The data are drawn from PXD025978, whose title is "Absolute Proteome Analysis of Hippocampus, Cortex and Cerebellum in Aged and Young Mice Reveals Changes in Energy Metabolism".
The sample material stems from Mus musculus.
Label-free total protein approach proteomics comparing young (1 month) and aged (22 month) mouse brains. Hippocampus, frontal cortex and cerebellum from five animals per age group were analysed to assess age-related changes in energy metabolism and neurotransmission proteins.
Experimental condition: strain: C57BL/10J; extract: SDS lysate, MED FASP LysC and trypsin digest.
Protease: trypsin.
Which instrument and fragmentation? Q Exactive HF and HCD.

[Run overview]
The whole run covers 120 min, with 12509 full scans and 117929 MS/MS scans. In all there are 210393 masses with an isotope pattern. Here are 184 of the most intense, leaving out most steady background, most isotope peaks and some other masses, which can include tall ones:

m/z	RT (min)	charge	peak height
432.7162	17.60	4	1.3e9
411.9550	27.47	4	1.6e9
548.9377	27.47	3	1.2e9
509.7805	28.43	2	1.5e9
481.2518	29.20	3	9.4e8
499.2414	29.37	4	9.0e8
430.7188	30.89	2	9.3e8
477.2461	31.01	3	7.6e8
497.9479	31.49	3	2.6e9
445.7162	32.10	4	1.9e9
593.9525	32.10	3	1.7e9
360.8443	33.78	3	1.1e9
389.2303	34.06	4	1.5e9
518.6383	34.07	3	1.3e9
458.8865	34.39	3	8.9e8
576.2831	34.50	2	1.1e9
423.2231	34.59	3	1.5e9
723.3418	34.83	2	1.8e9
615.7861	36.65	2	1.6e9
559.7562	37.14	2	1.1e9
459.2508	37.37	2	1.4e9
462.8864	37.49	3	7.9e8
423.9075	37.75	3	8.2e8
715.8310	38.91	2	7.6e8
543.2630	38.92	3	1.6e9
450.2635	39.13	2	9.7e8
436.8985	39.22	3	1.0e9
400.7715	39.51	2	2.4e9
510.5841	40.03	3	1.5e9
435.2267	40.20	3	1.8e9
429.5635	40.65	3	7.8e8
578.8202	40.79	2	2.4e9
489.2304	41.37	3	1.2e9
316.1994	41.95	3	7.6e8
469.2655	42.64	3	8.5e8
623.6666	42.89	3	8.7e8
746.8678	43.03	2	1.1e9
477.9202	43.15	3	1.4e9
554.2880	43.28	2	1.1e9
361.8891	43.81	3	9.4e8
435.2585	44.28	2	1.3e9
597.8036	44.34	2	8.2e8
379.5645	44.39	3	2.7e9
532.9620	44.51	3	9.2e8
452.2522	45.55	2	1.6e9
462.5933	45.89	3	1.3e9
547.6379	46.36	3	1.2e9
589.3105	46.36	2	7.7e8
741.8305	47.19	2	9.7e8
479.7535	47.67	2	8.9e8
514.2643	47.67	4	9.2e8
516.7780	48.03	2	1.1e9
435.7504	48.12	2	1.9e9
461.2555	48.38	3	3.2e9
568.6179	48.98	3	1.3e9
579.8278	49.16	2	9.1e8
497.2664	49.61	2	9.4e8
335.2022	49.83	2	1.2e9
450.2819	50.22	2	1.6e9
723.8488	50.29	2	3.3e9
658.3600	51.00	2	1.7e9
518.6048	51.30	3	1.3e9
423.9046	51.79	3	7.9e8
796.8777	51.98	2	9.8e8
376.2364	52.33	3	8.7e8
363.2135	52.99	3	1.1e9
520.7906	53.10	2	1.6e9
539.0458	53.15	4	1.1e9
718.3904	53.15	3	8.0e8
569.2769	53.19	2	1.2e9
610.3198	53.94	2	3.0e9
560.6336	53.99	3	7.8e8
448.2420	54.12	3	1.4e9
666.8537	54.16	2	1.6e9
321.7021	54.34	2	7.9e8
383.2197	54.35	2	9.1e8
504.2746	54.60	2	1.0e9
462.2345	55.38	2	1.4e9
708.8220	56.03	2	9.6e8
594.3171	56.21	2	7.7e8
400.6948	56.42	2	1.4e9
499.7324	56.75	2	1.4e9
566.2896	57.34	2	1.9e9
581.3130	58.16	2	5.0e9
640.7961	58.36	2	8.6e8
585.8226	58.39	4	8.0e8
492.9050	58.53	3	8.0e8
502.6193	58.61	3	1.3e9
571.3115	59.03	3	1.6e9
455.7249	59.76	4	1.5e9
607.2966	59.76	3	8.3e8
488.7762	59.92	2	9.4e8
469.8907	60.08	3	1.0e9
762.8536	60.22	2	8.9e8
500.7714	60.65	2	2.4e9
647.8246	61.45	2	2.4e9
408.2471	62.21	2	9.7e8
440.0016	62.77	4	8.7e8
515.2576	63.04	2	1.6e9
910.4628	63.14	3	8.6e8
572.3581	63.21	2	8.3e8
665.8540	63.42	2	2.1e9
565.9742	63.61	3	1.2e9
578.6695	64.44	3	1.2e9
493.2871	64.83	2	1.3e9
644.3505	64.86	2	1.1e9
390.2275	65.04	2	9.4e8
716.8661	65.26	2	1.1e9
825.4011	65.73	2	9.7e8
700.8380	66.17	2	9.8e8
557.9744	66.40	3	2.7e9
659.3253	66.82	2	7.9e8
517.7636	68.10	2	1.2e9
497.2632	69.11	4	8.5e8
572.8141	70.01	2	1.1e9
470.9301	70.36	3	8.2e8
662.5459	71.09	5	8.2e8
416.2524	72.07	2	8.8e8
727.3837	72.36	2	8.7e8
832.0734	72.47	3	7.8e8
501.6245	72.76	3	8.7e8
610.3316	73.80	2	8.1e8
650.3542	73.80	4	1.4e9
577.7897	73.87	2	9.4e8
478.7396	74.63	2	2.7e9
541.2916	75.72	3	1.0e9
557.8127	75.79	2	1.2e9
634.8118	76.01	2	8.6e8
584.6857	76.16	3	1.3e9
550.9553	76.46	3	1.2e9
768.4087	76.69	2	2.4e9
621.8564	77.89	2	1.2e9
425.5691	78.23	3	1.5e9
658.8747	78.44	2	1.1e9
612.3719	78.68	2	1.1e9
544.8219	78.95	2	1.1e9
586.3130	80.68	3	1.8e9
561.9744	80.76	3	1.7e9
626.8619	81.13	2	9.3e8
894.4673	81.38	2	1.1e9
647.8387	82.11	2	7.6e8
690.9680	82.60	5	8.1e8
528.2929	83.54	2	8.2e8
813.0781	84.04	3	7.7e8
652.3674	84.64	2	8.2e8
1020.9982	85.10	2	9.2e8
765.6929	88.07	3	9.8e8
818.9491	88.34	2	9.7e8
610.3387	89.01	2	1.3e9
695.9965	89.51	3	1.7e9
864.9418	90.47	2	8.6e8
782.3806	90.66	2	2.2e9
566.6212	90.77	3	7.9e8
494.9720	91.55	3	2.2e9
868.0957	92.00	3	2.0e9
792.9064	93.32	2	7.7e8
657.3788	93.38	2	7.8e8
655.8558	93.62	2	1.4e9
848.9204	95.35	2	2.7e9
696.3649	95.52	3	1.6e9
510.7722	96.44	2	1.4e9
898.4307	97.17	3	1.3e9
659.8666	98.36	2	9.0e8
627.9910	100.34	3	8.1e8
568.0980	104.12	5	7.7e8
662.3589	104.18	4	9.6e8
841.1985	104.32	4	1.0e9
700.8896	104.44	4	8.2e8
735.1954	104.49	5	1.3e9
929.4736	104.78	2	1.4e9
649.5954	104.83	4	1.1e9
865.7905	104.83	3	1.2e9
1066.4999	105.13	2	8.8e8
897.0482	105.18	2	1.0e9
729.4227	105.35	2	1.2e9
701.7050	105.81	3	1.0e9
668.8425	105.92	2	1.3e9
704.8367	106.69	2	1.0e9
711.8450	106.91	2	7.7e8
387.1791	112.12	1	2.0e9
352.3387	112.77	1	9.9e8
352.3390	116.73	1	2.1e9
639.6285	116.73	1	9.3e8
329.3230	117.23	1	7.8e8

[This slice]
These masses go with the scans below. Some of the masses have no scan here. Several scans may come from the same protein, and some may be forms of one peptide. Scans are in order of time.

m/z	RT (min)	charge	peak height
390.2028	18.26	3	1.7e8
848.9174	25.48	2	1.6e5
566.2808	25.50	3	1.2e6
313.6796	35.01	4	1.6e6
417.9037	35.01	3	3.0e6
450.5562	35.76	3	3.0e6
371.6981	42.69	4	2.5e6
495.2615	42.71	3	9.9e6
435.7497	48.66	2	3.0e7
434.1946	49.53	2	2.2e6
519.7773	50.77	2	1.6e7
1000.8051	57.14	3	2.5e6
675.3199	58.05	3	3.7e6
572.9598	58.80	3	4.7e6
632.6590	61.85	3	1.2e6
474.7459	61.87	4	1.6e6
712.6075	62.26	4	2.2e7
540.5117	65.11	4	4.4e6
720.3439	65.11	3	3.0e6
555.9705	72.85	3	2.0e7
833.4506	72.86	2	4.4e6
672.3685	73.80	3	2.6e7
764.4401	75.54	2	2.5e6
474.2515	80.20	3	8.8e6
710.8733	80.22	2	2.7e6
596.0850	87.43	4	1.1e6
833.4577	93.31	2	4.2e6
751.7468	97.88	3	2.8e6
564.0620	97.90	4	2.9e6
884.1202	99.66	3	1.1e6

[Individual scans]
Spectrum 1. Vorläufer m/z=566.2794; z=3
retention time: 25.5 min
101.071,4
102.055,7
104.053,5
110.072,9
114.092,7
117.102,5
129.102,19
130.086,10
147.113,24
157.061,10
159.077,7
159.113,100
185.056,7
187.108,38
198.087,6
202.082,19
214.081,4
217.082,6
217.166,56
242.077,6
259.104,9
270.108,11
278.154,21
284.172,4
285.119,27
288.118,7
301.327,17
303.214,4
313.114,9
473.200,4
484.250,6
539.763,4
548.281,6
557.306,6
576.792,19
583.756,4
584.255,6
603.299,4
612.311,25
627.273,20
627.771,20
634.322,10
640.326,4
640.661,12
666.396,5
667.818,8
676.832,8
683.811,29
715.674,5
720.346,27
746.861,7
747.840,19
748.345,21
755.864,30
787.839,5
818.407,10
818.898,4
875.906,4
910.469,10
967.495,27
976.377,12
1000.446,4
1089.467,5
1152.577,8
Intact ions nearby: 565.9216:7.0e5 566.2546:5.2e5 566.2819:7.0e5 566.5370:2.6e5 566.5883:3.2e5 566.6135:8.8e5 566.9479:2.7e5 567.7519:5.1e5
Matched peaks: 147.11: y1, 303.21: y2, 910.47: y8, 967.50: y9, 484.25: y9++, 548.28: y10++, 1152.58: y11, 576.79: y11++, 612.31: y12++, 676.83: y13++, 720.35: y14++, 755.86: y15++, 187.11: b2, 129.10: y1-H2O, 130.09: y1-NH3, 539.76: y10-NH3++, 603.30: y12-H2O++, 746.86: y15-H2O++, 159.11: a2, 159.08: int AS, 217.08: int SE, 270.11: int ASE-H2O, 288.12: int ASE, 101.07: Q immonium, 102.06: E immonium
Likeliest peptide: SVASEAGQGGTSSFQRK - 99%
Protein: Elongator complex protein 4 (Elp4, Q9ER73)

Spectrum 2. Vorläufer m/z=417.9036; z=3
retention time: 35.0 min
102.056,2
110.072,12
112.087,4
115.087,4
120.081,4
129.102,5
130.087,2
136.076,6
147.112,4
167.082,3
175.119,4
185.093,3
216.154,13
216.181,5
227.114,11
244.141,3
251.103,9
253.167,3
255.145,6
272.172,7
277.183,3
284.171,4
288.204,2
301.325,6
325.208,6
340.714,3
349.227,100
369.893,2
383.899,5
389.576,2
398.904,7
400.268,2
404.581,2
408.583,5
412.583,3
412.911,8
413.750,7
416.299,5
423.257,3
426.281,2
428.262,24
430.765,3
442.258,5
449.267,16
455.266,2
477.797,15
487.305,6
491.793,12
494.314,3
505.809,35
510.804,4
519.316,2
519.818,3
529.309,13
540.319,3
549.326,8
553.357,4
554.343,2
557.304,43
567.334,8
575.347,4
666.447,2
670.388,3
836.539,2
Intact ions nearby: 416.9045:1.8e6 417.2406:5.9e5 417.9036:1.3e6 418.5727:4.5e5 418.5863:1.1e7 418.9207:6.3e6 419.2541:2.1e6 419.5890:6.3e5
Matched peaks: 147.11: y1, 416.30: y3, 553.36: y4, 277.18: y4++, 666.45: y5, 836.54: y7, 487.31: y8++, 129.10: y1-H2O, 130.09: y1-NH3, 325.21: y5-NH3++, 251.10: a2, 110.07: H immonium, 112.09: R-NH3 immonium, 136.08: Y immonium
Likeliest peptide: DYHGLIHIRK - 90%
Protein: Elongator complex protein 4 (Elp4, Q9ER73)

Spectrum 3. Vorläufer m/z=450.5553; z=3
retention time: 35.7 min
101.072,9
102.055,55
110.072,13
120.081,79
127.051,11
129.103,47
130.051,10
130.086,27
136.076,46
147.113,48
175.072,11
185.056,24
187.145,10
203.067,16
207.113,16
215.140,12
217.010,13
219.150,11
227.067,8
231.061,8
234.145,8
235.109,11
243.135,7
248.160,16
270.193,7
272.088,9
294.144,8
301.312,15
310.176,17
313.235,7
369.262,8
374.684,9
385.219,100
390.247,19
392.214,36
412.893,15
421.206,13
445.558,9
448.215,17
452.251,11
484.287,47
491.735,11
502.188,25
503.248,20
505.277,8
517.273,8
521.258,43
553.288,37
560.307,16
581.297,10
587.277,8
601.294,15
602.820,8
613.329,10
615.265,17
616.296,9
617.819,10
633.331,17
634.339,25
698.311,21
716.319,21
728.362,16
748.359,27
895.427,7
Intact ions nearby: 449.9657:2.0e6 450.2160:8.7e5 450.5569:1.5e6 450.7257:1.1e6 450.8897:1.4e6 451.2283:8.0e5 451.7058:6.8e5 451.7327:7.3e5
Matched peaks: 147.11: y1, 248.16: y2, 392.21: y4, 521.26: y5, 634.34: y6, 560.31: y10++, 617.82: y11++, 231.06: b2, 502.19: b4, 615.27: b5, 716.32: b6, 129.10: y1-H2O, 130.09: y1-NH3, 503.25: y5-H2O, 698.31: b6-H2O, 203.07: a2, 587.28: a5, 102.06: E immonium
Likeliest peptide: DDDRITLEGSTK - 99%
Protein: Sodium channel regulatory subunit beta-4 (Scn4b, Q7M729)
Looks chimeric with: RLDVEDSSFDQDSRK, charge 4, m/z 449.96; its peaks: 270.19: b2, 385.22: b3, 390.25: y3, 484.29: b4, 613.33: b5, 633.33: y5, 748.36: y6, 895.43: y7

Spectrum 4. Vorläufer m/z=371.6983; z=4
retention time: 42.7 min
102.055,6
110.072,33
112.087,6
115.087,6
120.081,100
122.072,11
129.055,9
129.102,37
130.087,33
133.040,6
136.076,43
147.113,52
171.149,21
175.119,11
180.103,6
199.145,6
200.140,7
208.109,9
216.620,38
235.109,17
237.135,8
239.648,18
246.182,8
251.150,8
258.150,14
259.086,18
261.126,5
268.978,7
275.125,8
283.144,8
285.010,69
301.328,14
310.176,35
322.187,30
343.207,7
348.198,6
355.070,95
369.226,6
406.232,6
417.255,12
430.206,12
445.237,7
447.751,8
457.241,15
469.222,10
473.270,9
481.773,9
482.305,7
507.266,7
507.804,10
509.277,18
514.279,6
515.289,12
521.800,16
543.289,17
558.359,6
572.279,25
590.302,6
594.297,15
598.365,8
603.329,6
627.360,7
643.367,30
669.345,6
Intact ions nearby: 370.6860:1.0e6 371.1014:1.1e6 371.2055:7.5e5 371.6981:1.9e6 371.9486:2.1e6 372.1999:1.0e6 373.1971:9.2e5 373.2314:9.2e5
Matched peaks: 147.11: y1, 310.18: y2, 457.24: y3, 572.28: y4, 199.15: b2, 473.27: b4, 237.14: b4++, 643.37: b6, 322.19: b6++, 406.23: b8++, 514.28: b10++, 669.35: b12++, 129.10: y1-H2O, 130.09: y1-NH3, 447.75: b9-H2O++, 171.15: a2, 251.15: int HL, 275.13: int HH, 110.07: H immonium, 120.08: F immonium, 136.08: Y immonium
Likeliest peptide: VVHHLGPATDFYK - 99%
Protein: SEC24 homolog B, COPII coat complex component (Sec24b, Q80ZX0)

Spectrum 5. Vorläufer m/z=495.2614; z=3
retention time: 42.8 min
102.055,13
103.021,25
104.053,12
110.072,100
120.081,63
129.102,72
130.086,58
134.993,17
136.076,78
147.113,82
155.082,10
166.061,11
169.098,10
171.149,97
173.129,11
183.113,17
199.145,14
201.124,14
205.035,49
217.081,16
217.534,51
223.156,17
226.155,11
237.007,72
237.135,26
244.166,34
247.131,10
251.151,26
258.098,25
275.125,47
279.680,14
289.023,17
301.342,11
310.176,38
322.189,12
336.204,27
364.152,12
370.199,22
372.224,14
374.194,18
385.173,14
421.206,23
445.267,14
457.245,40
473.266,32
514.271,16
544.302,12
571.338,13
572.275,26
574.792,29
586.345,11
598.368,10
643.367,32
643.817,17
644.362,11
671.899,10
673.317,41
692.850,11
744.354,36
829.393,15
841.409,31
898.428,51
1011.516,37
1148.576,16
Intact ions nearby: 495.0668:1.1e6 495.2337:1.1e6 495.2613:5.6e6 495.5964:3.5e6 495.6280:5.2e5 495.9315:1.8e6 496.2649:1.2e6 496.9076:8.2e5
Same neutral mass as scan 4, at another charge and at about the same time. The peaks in common include scan 4's b4++, b6, b6++, b10++, y1, y2, y3 and y4.
Matched peaks: 147.11: y1, 310.18: y2, 457.25: y3, 572.28: y4, 673.32: y5, 744.35: y6, 841.41: y7, 421.21: y7++, 898.43: y8, 1011.52: y9, 1148.58: y10, 574.79: y10++, 692.85: y12++, 199.15: b2, 336.20: b3, 473.27: b4, 237.14: b4++, 586.35: b5, 643.37: b6, 322.19: b6++, 514.27: b10++, 129.10: y1-H2O, 130.09: y1-NH3, 171.15: a2, 445.27: a4, 155.08: int GP, 169.10: int PA, 217.08: int TD, 223.16: int HL-CO, 247.13: int HH-CO, 251.15: int HL, 275.13: int HH, 364.15: int TDF, 374.19: int VHH, 385.17: int PATD, 110.07: H immonium, 120.08: F immonium, 136.08: Y immonium
Likeliest peptide: VVHHLGPATDFYK - 99%
Protein: SEC24 homolog B, COPII coat complex component (Sec24b, Q80ZX0)

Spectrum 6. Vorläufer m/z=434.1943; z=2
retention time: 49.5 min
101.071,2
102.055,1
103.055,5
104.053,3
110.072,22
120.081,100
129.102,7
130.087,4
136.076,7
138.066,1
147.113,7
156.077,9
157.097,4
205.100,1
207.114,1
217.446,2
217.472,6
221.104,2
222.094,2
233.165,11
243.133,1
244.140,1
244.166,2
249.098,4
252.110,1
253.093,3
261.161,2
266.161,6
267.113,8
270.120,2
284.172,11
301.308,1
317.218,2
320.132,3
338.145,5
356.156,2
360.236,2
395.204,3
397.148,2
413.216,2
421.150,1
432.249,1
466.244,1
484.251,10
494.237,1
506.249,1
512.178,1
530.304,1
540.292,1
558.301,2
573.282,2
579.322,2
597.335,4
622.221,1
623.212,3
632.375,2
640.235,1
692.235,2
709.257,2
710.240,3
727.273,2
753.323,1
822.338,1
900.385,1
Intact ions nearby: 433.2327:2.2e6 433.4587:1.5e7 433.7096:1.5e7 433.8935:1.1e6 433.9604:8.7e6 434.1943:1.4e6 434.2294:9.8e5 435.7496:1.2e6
Matched peaks: -
Likeliest peptide: not identified

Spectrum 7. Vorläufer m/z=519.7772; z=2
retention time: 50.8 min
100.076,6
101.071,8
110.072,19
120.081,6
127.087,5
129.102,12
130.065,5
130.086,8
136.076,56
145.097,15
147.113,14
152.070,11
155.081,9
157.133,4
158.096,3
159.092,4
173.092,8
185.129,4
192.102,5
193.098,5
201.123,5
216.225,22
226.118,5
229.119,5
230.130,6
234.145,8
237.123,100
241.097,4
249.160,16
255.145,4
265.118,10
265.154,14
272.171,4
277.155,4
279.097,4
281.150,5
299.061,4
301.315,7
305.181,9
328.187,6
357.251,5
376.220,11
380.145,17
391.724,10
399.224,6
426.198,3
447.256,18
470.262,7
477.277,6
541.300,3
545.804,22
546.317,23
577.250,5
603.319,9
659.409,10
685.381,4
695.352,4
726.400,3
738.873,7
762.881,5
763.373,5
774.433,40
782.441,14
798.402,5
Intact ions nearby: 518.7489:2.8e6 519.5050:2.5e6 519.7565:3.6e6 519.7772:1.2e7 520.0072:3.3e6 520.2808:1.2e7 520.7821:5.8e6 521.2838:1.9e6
Matched peaks: 147.11: y1, 234.15: y2, 305.18: y3, 376.22: y4, 447.26: y5, 659.41: y7, 774.43: y8, 265.12: b2, 380.15: b3, 129.10: y1-H2O, 130.09: y1-NH3, 265.15: y6-NH3++, 237.12: a2, 201.12: int DL-CO, 229.12: int DL, 279.10: int YD, 328.19: int DLV, 399.22: int DLVA, 136.08: Y immonium
Likeliest peptide: TYDLVAAASK - 99%
Protein: Guanylate cyclase soluble subunit beta-1 (Gucy1b1, O54865)

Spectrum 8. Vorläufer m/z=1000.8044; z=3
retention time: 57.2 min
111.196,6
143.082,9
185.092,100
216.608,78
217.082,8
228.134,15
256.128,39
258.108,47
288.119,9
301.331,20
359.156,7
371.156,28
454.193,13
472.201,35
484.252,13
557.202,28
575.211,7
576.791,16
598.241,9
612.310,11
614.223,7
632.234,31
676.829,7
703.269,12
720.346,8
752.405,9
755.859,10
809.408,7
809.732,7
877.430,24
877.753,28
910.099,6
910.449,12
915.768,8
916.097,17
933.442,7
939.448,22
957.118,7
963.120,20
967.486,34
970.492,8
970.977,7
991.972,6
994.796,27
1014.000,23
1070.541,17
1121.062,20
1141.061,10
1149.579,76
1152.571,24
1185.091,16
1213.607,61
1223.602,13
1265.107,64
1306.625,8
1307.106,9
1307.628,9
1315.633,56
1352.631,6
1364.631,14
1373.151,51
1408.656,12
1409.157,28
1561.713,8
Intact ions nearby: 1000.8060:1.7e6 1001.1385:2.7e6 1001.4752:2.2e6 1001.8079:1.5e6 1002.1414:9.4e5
Relative to scan 1, the neutral mass is about 1303.57 Da heavier. Recurring here: that scan's y9, y9++, y11, y11++, y12++, y13++, y14++ and y15++.
Matched peaks: 752.41: y6, 967.49: y9, 484.25: y9++, 1152.57: y11, 576.79: y11++, 1223.60: y12, 612.31: y12++, 676.83: y13++, 720.35: y14++, 755.86: y15++, 970.49: y19++, 1014.00: y20++, 1070.54: y21++, 1121.06: y22++, 1149.58: y23++, 1185.09: y24++, 1213.61: y25++, 1265.11: y26++, 1315.63: y27++, 1373.15: y28++, 915.77: y28+++, 1408.66: y29++, 939.45: y29+++, 963.12: y30+++, 185.09: b2, 256.13: b3, 371.16: b4, 472.20: b5, 575.21: b6, 632.23: b7, 703.27: b8, 1561.71: b17, 1141.06: y23-NH3++, 1306.63: y27-H2O++, 1307.11: y27-NH3++, 1364.63: y28-NH3++, 454.19: b5-H2O, 557.20: b6-H2O, 614.22: b7-H2O, 228.13: a3, 994.80: prec-H2O+++, 143.08: int AA, 217.08: int DT, 258.11: int AAD, 288.12: int ADT, 359.16: int AADT, 916.10: y28+++ M+1, 1409.16: y29++ M+1
Likeliest peptide: [+42.0106]-AAADTCGAGTLSSRSVASEAGQGGTSSFQRK - 99%
Protein: Elongator complex protein 4 (Elp4, Q9ER73)

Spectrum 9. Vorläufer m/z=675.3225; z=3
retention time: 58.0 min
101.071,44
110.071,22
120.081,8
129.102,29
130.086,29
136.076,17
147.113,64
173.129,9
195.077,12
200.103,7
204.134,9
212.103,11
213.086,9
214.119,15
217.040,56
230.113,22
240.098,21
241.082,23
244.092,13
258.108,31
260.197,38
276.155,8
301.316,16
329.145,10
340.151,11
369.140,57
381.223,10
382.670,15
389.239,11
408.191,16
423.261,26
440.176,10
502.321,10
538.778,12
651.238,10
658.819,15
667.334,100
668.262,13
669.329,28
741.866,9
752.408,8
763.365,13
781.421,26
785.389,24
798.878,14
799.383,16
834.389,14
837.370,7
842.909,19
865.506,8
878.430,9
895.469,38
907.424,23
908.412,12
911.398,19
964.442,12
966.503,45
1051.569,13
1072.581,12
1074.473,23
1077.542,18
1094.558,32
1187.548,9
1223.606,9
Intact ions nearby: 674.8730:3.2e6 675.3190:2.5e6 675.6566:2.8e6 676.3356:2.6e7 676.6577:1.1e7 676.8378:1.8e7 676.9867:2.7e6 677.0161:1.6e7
Matched peaks: 147.11: y1, 204.13: y2, 763.37: y16++, 798.88: y17++, 834.39: y18++, 244.09: b2, 129.10: y1-H2O, 130.09: y1-NH3, 340.15: b3-NH3, 101.07: a1, 799.38: y17++ M+1
Likeliest peptide: QDLAASTARLGAGCSSMAEGK - 90%
Protein: Elongator complex protein 4 (Elp4, Q9ER73)

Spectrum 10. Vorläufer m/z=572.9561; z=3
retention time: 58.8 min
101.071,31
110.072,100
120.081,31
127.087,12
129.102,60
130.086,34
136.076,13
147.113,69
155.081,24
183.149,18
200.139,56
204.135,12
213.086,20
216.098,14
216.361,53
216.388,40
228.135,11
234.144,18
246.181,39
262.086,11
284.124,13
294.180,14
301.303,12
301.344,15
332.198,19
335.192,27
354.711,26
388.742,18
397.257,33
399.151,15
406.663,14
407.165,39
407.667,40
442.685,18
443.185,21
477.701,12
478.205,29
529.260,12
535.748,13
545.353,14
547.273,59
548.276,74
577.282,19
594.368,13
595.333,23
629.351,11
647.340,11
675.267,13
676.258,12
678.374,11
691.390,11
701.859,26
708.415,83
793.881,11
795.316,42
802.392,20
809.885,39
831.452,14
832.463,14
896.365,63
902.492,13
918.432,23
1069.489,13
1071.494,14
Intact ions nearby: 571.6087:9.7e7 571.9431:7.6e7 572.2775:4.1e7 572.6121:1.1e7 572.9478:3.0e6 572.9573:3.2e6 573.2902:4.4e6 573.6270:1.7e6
Matched peaks: 147.11: y1, 246.18: y2, 577.28: y5, 795.32: y7, 896.37: y8, 802.39: y14++, 594.37: b5, 708.42: b6, 354.71: b6++, 129.10: y1-H2O, 130.09: y1-NH3, 793.88: y14-NH3++, 691.39: b6-NH3, 183.15: a2, 595.33: int PRLNN
Likeliest peptide: IPRLNNLTCDESDVK - 98%
Protein: Elongator complex protein 4 (Elp4, Q9ER73)

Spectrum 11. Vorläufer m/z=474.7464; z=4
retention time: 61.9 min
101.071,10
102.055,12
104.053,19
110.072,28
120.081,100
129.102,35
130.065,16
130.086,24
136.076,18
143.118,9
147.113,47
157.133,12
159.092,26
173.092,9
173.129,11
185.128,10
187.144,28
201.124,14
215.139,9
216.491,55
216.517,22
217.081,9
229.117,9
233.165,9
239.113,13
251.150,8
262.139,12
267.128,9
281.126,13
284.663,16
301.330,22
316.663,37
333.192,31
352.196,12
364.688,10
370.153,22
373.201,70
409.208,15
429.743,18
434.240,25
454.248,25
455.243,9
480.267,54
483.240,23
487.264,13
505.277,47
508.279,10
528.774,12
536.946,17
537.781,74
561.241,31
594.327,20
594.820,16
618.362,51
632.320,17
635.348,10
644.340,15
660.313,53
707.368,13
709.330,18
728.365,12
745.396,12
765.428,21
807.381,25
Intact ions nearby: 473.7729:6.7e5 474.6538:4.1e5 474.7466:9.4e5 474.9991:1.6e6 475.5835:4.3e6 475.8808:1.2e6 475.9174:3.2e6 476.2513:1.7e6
Matched peaks: 745.40: y6, 373.20: y6++, 429.74: y7++, 480.27: y8++, 537.78: y9++, 594.33: y10++, 707.37: y12++, 370.15: b3, 483.24: b4, 709.33: b6, 728.37: y6-NH3, 364.69: y6-NH3++, 528.77: y9-H2O++, 455.24: a4, 352.20: int THL, 102.06: E immonium, 104.05: M immonium, 110.07: H immonium
Likeliest peptide: MTHLPELDTLPSERTR - 90%
Protein: SEC24 homolog B, COPII coat complex component (Sec24b, Q80ZX0)
Looks chimeric with: M[+15.9949]ERQVFLATWK, charge 3, m/z 475.58; its peaks: 147.11: y1, 333.19: y2, 434.24: y3, 505.28: y4, 561.24: b4, 618.36: y5, 660.31: b5, 765.43: y6, 807.38: b6

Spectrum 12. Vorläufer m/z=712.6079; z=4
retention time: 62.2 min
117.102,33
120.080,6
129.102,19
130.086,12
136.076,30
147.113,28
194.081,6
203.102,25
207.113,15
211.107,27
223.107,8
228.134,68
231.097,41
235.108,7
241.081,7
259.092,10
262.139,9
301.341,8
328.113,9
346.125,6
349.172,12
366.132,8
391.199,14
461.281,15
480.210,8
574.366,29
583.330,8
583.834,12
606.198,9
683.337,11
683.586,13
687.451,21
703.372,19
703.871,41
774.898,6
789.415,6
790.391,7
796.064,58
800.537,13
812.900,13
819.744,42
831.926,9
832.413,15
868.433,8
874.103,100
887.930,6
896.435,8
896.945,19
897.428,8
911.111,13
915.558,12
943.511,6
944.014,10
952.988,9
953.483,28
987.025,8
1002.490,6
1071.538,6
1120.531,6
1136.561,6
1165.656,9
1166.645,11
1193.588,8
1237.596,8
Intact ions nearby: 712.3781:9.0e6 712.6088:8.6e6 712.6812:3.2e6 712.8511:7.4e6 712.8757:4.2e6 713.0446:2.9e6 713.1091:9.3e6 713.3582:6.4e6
Matched peaks: 147.11: y1, 262.14: y2, 349.17: y3, 480.21: y4, 868.43: y7, 812.90: y14++, 1002.49: y18++, 1193.59: y21++, 796.06: y21+++, 819.74: y22+++, 874.10: y23+++, 228.13: b2, 391.20: b3, 129.10: y1-H2O, 130.09: y1-NH3, 1071.54: y19-H2O++, 1136.56: y20-NH3++, 211.11: b2-NH3, 203.10: int TT, 207.11: int YA-CO, 231.10: int ET, 235.11: int YA, 120.08: F immonium, 136.08: Y immonium
Likeliest peptide: VQYAPERPGPQPTAETTRQFLMSDK - 90%
Protein: Beta-arrestin-1 (Arrb1, Q8BWG8)

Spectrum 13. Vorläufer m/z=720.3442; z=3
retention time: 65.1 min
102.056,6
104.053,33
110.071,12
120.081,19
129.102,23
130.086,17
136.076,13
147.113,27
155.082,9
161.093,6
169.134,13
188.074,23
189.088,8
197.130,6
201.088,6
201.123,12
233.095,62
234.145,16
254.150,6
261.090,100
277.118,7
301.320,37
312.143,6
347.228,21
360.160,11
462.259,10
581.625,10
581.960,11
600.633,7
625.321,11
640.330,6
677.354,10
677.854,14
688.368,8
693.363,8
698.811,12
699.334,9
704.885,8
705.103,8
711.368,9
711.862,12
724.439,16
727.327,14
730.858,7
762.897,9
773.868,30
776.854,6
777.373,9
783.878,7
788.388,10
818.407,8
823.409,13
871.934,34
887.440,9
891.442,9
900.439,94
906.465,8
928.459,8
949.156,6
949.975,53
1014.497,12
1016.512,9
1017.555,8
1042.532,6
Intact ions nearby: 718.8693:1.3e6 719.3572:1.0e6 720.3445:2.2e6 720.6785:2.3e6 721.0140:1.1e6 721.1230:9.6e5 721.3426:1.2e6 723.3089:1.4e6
Matched peaks: 147.11: y1, 234.15: y2, 347.23: y3, 462.26: y4, 625.32: y5, 788.39: y6, 773.87: y13++, 823.41: y14++, 871.93: y15++, 900.44: y16++, 600.63: y16+++, 949.98: y17++, 1014.50: y18++, 261.09: b2, 360.16: b3, 129.10: y1-H2O, 130.09: y1-NH3, 891.44: y16-H2O++, 233.10: a2, 155.08: int GP, 169.13: int PV-CO, 197.13: int PV, 201.12: int LS, 254.15: int VGP, 102.06: E immonium, 104.05: M immonium, 110.07: H immonium, 120.08: F immonium, 136.08: Y immonium
Likeliest peptide: MEVGPVSSSRFGHYYDLSK - 99%
Protein: Elongator complex protein 4 (Elp4, Q9ER73)

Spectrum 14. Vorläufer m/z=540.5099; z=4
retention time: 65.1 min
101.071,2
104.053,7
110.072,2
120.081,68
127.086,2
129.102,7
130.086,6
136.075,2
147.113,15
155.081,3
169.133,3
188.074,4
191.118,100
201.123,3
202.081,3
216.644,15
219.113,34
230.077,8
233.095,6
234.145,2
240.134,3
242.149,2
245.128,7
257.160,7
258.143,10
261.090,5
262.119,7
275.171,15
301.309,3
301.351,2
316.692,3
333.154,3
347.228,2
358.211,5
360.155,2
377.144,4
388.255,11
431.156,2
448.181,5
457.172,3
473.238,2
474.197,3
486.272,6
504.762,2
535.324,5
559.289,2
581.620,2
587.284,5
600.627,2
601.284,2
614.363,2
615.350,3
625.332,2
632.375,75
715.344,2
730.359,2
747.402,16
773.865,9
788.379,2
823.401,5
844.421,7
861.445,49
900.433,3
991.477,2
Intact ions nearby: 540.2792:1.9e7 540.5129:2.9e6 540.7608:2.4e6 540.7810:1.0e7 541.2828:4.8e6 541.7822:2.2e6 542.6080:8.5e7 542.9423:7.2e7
The same neutral mass as scan 13, at another charge and at about the same time. Recurring here: scan 13's y1, y2, y3, y6, y13++, y14++, y16++ and y16+++.
Matched peaks: 147.11: y1, 234.15: y2, 347.23: y3, 788.38: y6, 773.87: y13++, 823.40: y14++, 581.62: y15+++, 900.43: y16++, 600.63: y16+++, 261.09: b2, 360.16: b3, 129.10: y1-H2O, 130.09: y1-NH3, 233.10: a2, 104.05: M immonium, 110.07: H immonium, 120.08: F immonium, 136.08: Y immonium
Likeliest peptide: MEVGPVSSSRFGHYYDLSK - 99%
Protein: Elongator complex protein 4 (Elp4, Q9ER73)
Looks chimeric with: AFNDPFIQK, charge 2, m/z 540.28; its peaks: 219.11: b2, 275.17: y2, 333.15: b3, 388.26: y3, 448.18: b4, 535.32: y4, 632.38: y5, 747.40: y6, 861.45: y7

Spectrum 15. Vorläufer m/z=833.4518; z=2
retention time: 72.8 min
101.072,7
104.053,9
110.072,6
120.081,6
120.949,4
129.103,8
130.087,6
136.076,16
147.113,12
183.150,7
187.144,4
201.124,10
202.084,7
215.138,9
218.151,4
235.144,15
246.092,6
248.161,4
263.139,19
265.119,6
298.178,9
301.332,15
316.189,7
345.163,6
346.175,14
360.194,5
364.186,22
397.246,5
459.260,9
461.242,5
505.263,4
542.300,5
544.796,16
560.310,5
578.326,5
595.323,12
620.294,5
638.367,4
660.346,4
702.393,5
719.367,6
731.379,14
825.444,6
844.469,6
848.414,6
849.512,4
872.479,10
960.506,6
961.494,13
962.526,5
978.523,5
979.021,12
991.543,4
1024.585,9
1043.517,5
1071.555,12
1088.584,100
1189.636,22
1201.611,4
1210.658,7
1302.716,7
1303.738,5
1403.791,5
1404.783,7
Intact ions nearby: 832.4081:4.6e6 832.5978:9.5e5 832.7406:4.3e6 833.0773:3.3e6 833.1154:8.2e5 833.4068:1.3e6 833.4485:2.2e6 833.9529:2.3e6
Matched peaks: 147.11: y1, 660.35: y5, 731.38: y6, 844.47: y7, 991.54: y8, 1088.58: y9, 544.80: y9++, 1189.64: y10, 595.32: y10++, 1302.72: y11, 1403.79: y12, 702.39: y12++, 263.14: b2, 364.19: b3, 578.33: b5, 129.10: y1-H2O, 130.09: y1-NH3, 1071.56: y9-NH3, 346.18: b3-H2O, 459.26: b4-H2O, 560.31: b5-H2O, 235.14: a2, 187.14: int TL-CO, 215.14: int TL, 265.12: int YT, 298.18: int TLT-H2O, 316.19: int TLT, 120.08: F immonium, 136.08: Y immonium, 1404.78: y12 M+1
Likeliest peptide: VYTLTPFLANNREK - 99%
Protein: Beta-arrestin-1 (Arrb1, Q8BWG8)

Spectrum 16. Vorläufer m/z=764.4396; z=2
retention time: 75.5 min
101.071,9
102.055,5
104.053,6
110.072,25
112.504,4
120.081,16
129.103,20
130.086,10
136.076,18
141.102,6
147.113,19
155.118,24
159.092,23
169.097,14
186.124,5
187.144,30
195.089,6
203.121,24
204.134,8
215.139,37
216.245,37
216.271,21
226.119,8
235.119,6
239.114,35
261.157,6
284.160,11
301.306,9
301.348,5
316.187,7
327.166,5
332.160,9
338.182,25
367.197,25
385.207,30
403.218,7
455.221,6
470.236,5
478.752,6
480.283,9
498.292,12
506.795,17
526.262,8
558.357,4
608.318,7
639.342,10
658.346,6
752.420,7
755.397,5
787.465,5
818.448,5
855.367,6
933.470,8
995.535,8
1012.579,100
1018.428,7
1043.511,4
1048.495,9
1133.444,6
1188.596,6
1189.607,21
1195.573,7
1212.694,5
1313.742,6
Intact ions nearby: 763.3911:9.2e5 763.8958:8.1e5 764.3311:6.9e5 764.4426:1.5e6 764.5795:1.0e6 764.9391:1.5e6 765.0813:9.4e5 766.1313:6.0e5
Matched peaks: 147.11: y1, 261.16: y2, 558.36: y5, 787.47: y7, 1012.58: y9, 506.80: y9++, 1212.69: y11, 1313.74: y12, 215.14: b2, 316.19: b3, 403.22: b4, 129.10: y1-H2O, 130.09: y1-NH3, 385.21: b4-H2O, 498.29: b5-H2O, 187.14: a2, 327.17: int PQT, 455.22: int PQTQ, 526.26: int PQTQA, 639.34: int PQTQAL, 101.07: Q immonium
Likeliest peptide: TLTSIPQTQALLNK - 99%
Protein: SEC24 homolog B, COPII coat complex component (Sec24b, Q80ZX0)

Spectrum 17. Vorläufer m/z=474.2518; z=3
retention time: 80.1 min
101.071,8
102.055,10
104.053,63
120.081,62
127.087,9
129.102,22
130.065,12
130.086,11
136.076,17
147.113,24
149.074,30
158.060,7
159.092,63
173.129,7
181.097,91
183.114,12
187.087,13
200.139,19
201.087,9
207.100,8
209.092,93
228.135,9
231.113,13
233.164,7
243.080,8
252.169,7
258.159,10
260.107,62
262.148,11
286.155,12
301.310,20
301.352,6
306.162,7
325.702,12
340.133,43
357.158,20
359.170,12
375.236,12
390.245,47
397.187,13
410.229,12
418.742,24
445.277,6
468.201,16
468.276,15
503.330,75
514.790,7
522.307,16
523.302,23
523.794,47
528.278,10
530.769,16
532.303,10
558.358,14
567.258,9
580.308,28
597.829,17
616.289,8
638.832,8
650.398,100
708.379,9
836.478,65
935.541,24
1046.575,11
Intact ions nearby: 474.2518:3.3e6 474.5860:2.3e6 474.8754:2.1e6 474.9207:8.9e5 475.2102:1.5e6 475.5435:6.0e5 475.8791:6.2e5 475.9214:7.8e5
Matched peaks: 147.11: y1, 390.25: y3, 503.33: y4, 252.17: y4++, 650.40: y5, 325.70: y5++, 836.48: y6, 418.74: y6++, 935.54: y7, 468.28: y7++, 532.30: y8++, 597.83: y9++, 129.10: y1-H2O, 130.09: y1-NH3, 410.23: y6-NH3++, 1046.58: y8-NH3, 523.30: y8-H2O++, 523.79: y8-NH3++, 209.09: b2-H2O, 340.13: b3-H2O, 567.26: b5-H2O, 102.06: a1, 200.14: int QV-CO, 228.14: int QV, 258.16: int VW-CO, 260.11: int MQ, 286.16: int VW, 357.16: int PMQ, 101.07: Q immonium, 104.05: M immonium, 120.08: F immonium, 159.09: W immonium
Likeliest peptide: EPMQVWFLSRK - 99%
Protein: Guanylate cyclase soluble subunit beta-1 (Gucy1b1, O54865)

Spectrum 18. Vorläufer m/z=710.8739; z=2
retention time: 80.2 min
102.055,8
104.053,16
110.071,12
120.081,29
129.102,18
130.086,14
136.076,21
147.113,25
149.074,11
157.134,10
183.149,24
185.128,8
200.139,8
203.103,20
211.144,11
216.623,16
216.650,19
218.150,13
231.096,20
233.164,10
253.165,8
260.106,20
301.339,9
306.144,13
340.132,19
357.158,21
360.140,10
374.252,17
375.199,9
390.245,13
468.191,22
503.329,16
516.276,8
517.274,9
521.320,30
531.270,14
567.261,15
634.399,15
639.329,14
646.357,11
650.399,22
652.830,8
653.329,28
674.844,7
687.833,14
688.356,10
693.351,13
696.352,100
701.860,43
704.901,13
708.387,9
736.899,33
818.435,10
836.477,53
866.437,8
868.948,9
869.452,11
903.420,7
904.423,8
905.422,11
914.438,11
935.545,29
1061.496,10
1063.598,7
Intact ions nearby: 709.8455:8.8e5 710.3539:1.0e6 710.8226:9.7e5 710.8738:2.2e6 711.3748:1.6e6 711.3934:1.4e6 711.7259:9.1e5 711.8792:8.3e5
Same neutral mass as scan 17, in a different charge state and at about the same time. The peaks in common include that scan's y1, y3, y4, y5, y6 and y7.
Matched peaks: 147.11: y1, 390.25: y3, 503.33: y4, 650.40: y5, 836.48: y6, 935.55: y7, 1063.60: y8, 646.36: y10++, 129.10: y1-H2O, 130.09: y1-NH3, 340.13: b3-H2O, 468.19: b4-H2O, 567.26: b5-H2O, 102.06: a1, 357.16: int PMQ, 104.05: M immonium, 120.08: F immonium
Likeliest peptide: EPMQVWFLSRK - 99%
Protein: Guanylate cyclase soluble subunit beta-1 (Gucy1b1, O54865)

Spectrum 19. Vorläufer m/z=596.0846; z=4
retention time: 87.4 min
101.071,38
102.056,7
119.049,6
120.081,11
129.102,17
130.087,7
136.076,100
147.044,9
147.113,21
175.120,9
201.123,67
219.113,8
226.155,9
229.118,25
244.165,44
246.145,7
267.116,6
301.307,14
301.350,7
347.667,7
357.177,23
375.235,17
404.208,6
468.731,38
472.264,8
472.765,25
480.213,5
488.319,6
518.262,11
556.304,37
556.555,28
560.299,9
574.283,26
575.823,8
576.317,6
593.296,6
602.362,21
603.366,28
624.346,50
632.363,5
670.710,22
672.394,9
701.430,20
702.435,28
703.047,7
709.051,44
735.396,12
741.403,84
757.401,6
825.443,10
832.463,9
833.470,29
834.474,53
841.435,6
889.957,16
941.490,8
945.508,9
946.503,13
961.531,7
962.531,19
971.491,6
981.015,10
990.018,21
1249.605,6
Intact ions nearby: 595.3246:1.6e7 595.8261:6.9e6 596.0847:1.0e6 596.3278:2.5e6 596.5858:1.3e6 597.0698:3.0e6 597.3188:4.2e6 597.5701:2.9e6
Matched peaks: 147.11: y1, 575.82: y10++, 624.35: y11++, 672.39: b6, 129.10: y1-H2O, 130.09: y1-NH3, 962.53: b18-H2O++, 102.06: E immonium, 136.08: Y immonium
Likeliest peptide: KTDTLLYSVLPPSVANELRHK - 60%
Protein: Guanylate cyclase soluble subunit beta-1 (Gucy1b1, O54865), if the peptide is right
Looks chimeric with: DLQMVNISLR, charge 2, m/z 594.82; its peaks: 175.12: y1, 229.12: b2, 357.18: b3, 375.24: y3, 488.32: y4, 602.36: y5, 701.43: y6

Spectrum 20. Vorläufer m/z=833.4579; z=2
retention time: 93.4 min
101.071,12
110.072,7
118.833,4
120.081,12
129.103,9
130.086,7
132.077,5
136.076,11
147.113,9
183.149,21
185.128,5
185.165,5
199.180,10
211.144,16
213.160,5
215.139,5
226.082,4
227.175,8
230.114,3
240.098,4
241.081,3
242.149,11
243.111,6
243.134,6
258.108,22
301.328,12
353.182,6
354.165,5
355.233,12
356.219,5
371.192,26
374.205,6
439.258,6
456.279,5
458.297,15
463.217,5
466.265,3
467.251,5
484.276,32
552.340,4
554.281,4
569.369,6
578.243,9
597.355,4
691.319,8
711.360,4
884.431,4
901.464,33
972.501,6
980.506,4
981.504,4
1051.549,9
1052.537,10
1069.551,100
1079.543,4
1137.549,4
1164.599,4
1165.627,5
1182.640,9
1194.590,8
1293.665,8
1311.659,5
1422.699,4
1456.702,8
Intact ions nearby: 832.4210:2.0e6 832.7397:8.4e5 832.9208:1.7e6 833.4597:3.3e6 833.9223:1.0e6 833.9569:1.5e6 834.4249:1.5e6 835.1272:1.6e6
Matched peaks: 147.11: y1, 463.22: y4, 578.24: y5, 691.32: y6, 901.46: y8, 972.50: y9, 1069.55: y10, 1182.64: y11, 227.18: b2, 355.23: b3, 484.28: b4, 597.36: b5, 129.10: y1-H2O, 130.09: y1-NH3, 884.43: y8-NH3, 1051.55: y10-H2O, 1052.54: y10-NH3, 1293.67: y12-H2O, 1422.70: y13-NH3, 711.36: y13-H2O++, 466.27: b4-H2O, 467.25: b4-NH3, 199.18: a2, 456.28: a4, 569.37: a5, 183.15: int LP-CO, 211.14: int LP, 215.14: int EL-CO, 230.11: int QE-CO, 240.10: int QE-H2O, 242.15: int LQ, 243.13: int EL, 258.11: int QE, 353.18: int LQE-H2O, 371.19: int LQE, 439.26: int PLLD, 554.28: int PLLDD, 101.07: Q immonium
Likeliest peptide: ILQELPAPLLDDNSK - 99%
Protein: Elongator complex protein 4 (Elp4, Q9ER73)

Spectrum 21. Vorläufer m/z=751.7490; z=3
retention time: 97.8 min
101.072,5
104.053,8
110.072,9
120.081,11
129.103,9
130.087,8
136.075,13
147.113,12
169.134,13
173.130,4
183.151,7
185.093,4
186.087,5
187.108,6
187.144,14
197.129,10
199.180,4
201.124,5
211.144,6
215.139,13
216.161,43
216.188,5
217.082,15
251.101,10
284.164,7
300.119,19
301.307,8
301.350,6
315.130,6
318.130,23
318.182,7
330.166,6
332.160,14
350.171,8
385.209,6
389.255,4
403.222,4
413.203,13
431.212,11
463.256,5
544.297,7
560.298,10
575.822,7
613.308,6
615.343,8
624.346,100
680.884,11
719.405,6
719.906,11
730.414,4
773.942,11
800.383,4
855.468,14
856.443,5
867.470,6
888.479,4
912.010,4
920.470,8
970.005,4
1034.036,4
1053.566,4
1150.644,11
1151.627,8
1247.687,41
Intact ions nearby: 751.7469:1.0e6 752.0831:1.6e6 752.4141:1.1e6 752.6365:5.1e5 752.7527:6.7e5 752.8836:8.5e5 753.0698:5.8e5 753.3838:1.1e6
Matched peaks: 147.11: y1, 867.47: y7, 1053.57: y9, 1150.64: y10, 575.82: y10++, 1247.69: y11, 624.35: y11++, 680.88: y12++, 730.41: y13++, 773.94: y14++, 855.47: y15++, 912.01: y16++, 217.08: b2, 318.13: b3, 431.21: b4, 544.30: b5, 129.10: y1-H2O, 130.09: y1-NH3, 615.34: y11-H2O++, 300.12: b3-H2O, 413.20: b4-H2O, 183.15: int LP-CO, 185.09: int PS, 186.09: int AN, 187.11: int SV, 187.14: int TL-CO, 197.13: int TL-H2O, 211.14: int LP, 215.14: int TL, 251.10: int YS, 315.13: int ANE, 330.17: int DTL, 332.16: int YSV-H2O, 350.17: int YSV, 463.26: int LYSV, 110.07: H immonium, 136.08: Y immonium
Likeliest peptide: TDTLLYSVLPPSVANELRHK - 99%
Protein: Guanylate cyclase soluble subunit beta-1 (Gucy1b1, O54865)

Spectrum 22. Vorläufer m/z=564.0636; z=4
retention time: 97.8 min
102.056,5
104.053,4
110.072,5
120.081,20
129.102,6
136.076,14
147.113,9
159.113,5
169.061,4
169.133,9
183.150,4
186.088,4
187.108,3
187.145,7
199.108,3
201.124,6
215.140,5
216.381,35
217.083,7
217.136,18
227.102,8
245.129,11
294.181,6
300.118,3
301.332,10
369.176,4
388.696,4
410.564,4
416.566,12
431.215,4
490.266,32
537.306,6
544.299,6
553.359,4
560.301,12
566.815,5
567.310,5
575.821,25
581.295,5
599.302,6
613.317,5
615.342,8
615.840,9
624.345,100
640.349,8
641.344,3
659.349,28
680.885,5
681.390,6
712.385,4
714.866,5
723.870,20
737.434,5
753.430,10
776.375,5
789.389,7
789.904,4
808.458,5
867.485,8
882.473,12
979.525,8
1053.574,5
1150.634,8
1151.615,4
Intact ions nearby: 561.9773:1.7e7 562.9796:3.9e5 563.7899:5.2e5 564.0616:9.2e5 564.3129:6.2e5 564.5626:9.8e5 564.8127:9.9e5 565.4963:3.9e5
Same neutral mass as scan 21, in a different charge state and at about the same time. Shared peaks include that scan's b5, y1, y7, y9, y10, y10++, y11++ and y12++.
Matched peaks: 147.11: y1, 553.36: y4, 867.49: y7, 1053.57: y9, 1150.63: y10, 575.82: y10++, 624.35: y11++, 416.57: y11+++, 680.89: y12++, 217.08: b2, 431.22: b4, 544.30: b5, 129.10: y1-H2O, 566.82: y10-H2O++, 567.31: y10-NH3++, 615.34: y11-H2O++, 615.84: y11-NH3++, 300.12: b3-H2O, 776.38: b7-H2O, 102.06: E immonium, 110.07: H immonium, 136.08: Y immonium, 681.39: y12++ M+1
Likeliest peptide: TDTLLYSVLPPSVANELRHK - 99%
Protein: Guanylate cyclase soluble subunit beta-1 (Gucy1b1, O54865)

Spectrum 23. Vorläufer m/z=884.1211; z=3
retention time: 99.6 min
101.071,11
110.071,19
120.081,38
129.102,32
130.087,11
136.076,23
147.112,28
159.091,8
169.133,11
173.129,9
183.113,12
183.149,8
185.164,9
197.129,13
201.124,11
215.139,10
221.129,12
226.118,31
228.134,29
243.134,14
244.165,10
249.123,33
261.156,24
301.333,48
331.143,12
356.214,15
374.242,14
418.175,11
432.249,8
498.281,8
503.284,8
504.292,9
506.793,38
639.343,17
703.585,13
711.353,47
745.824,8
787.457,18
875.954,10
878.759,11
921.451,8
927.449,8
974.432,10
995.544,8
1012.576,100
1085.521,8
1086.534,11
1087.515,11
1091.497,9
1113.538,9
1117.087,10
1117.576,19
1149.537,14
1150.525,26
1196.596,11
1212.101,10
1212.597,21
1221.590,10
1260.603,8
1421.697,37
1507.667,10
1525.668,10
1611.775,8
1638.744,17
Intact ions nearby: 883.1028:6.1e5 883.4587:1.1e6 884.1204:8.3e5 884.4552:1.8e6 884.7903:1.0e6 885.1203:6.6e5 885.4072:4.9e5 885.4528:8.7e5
Relative to scan 16, the neutral mass is about 1122.48 Da heavier. The peaks in common include that scan's y1, y2, y7, y9 and y9++. Shifted by that mass: scan 16's b4 to 1525.67 (b14 here).
Matched peaks: 147.11: y1, 261.16: y2, 374.24: y3, 244.17: y4++, 787.46: y7, 1012.58: y9, 506.79: y9++, 1117.09: y20++, 1212.10: y22++, 228.13: b2, 331.14: b3, 418.18: b4, 1525.67: b14, 1638.74: b15, 129.10: y1-H2O, 130.09: y1-NH3, 995.54: y9-NH3, 498.28: y9-NH3++, 1260.60: y23-NH3++, 1507.67: b14-H2O, 639.34: int PQTQAL, 101.07: Q immonium, 120.08: F immonium, 1212.60: y22++ M+1
Likeliest peptide: LNCSPDSFRCTLTSIPQTQALLNK - 90%
Protein: SEC24 homolog B, COPII coat complex component (Sec24b, Q80ZX0)

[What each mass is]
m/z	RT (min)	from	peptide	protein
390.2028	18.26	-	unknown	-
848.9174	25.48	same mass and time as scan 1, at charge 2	SVASEAGQGGTSSFQRK	Elp4
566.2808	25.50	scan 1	SVASEAGQGGTSSFQRK	Elp4
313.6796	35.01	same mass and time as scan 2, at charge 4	DYHGLIHIRK	Elp4
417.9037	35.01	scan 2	DYHGLIHIRK	Elp4
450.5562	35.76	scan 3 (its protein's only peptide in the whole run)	DDDRITLEGSTK	Scn4b (rests on one peptide)
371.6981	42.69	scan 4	VVHHLGPATDFYK	Sec24b
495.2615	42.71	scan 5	VVHHLGPATDFYK	Sec24b
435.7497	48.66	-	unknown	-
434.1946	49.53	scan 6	unknown	-
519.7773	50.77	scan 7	TYDLVAAASK	Gucy1b1
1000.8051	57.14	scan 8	[+42.0106]-AAADTCGAGTLSSRSVASEAGQGGTSSFQRK	Elp4
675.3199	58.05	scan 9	QDLAASTARLGAGCSSMAEGK	Elp4
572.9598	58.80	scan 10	IPRLNNLTCDESDVK	Elp4
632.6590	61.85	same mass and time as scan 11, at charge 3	MTHLPELDTLPSERTR	Sec24b
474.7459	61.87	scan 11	MTHLPELDTLPSERTR	Sec24b
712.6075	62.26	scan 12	VQYAPERPGPQPTAETTRQFLMSDK	Arrb1
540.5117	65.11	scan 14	MEVGPVSSSRFGHYYDLSK	Elp4
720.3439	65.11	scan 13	MEVGPVSSSRFGHYYDLSK	Elp4
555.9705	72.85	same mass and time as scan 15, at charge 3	VYTLTPFLANNREK	Arrb1
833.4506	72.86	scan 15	VYTLTPFLANNREK	Arrb1
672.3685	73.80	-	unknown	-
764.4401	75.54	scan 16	TLTSIPQTQALLNK	Sec24b
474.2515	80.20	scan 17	EPMQVWFLSRK	Gucy1b1
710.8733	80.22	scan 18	EPMQVWFLSRK	Gucy1b1
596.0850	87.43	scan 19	KTDTLLYSVLPPSVANELRHK (uncertain)	Gucy1b1, if the peptide is right
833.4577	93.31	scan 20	ILQELPAPLLDDNSK	Elp4
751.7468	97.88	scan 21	TDTLLYSVLPPSVANELRHK	Gucy1b1
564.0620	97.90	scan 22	TDTLLYSVLPPSVANELRHK	Gucy1b1
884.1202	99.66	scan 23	LNCSPDSFRCTLTSIPQTQALLNK	Sec24b

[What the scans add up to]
- Scans 1, 2, 8, 9, 10, 13, 14 and 20: 7 peptides of Elongator complex protein 4 (Elp4, Q9ER73). These scans cover residues 2-32, 124-138, 168-186, 341-365 and 397-417 of its 422 residues.
- Scans 4, 5, 11, 16 and 23: 4 peptides of SEC24 homolog B, COPII coat complex component (Sec24b, Q80ZX0). These scans cover residues 536-559, 820-832 and 1179-1194 of its 1251 residues.
- Scans 7, 17, 18, 21 and 22: 3 peptides of Guanylate cyclase soluble subunit beta-1 (Gucy1b1, O54865). These scans cover residues 48-57, 390-409 and 597-607 of its 620 residues. Scan 19 may belong here too.
- Scans 12 and 15: 2 peptides of Beta-arrestin-1 (Arrb1, Q8BWG8). These scans cover residues 171-195 and 271-284 of its 418 residues.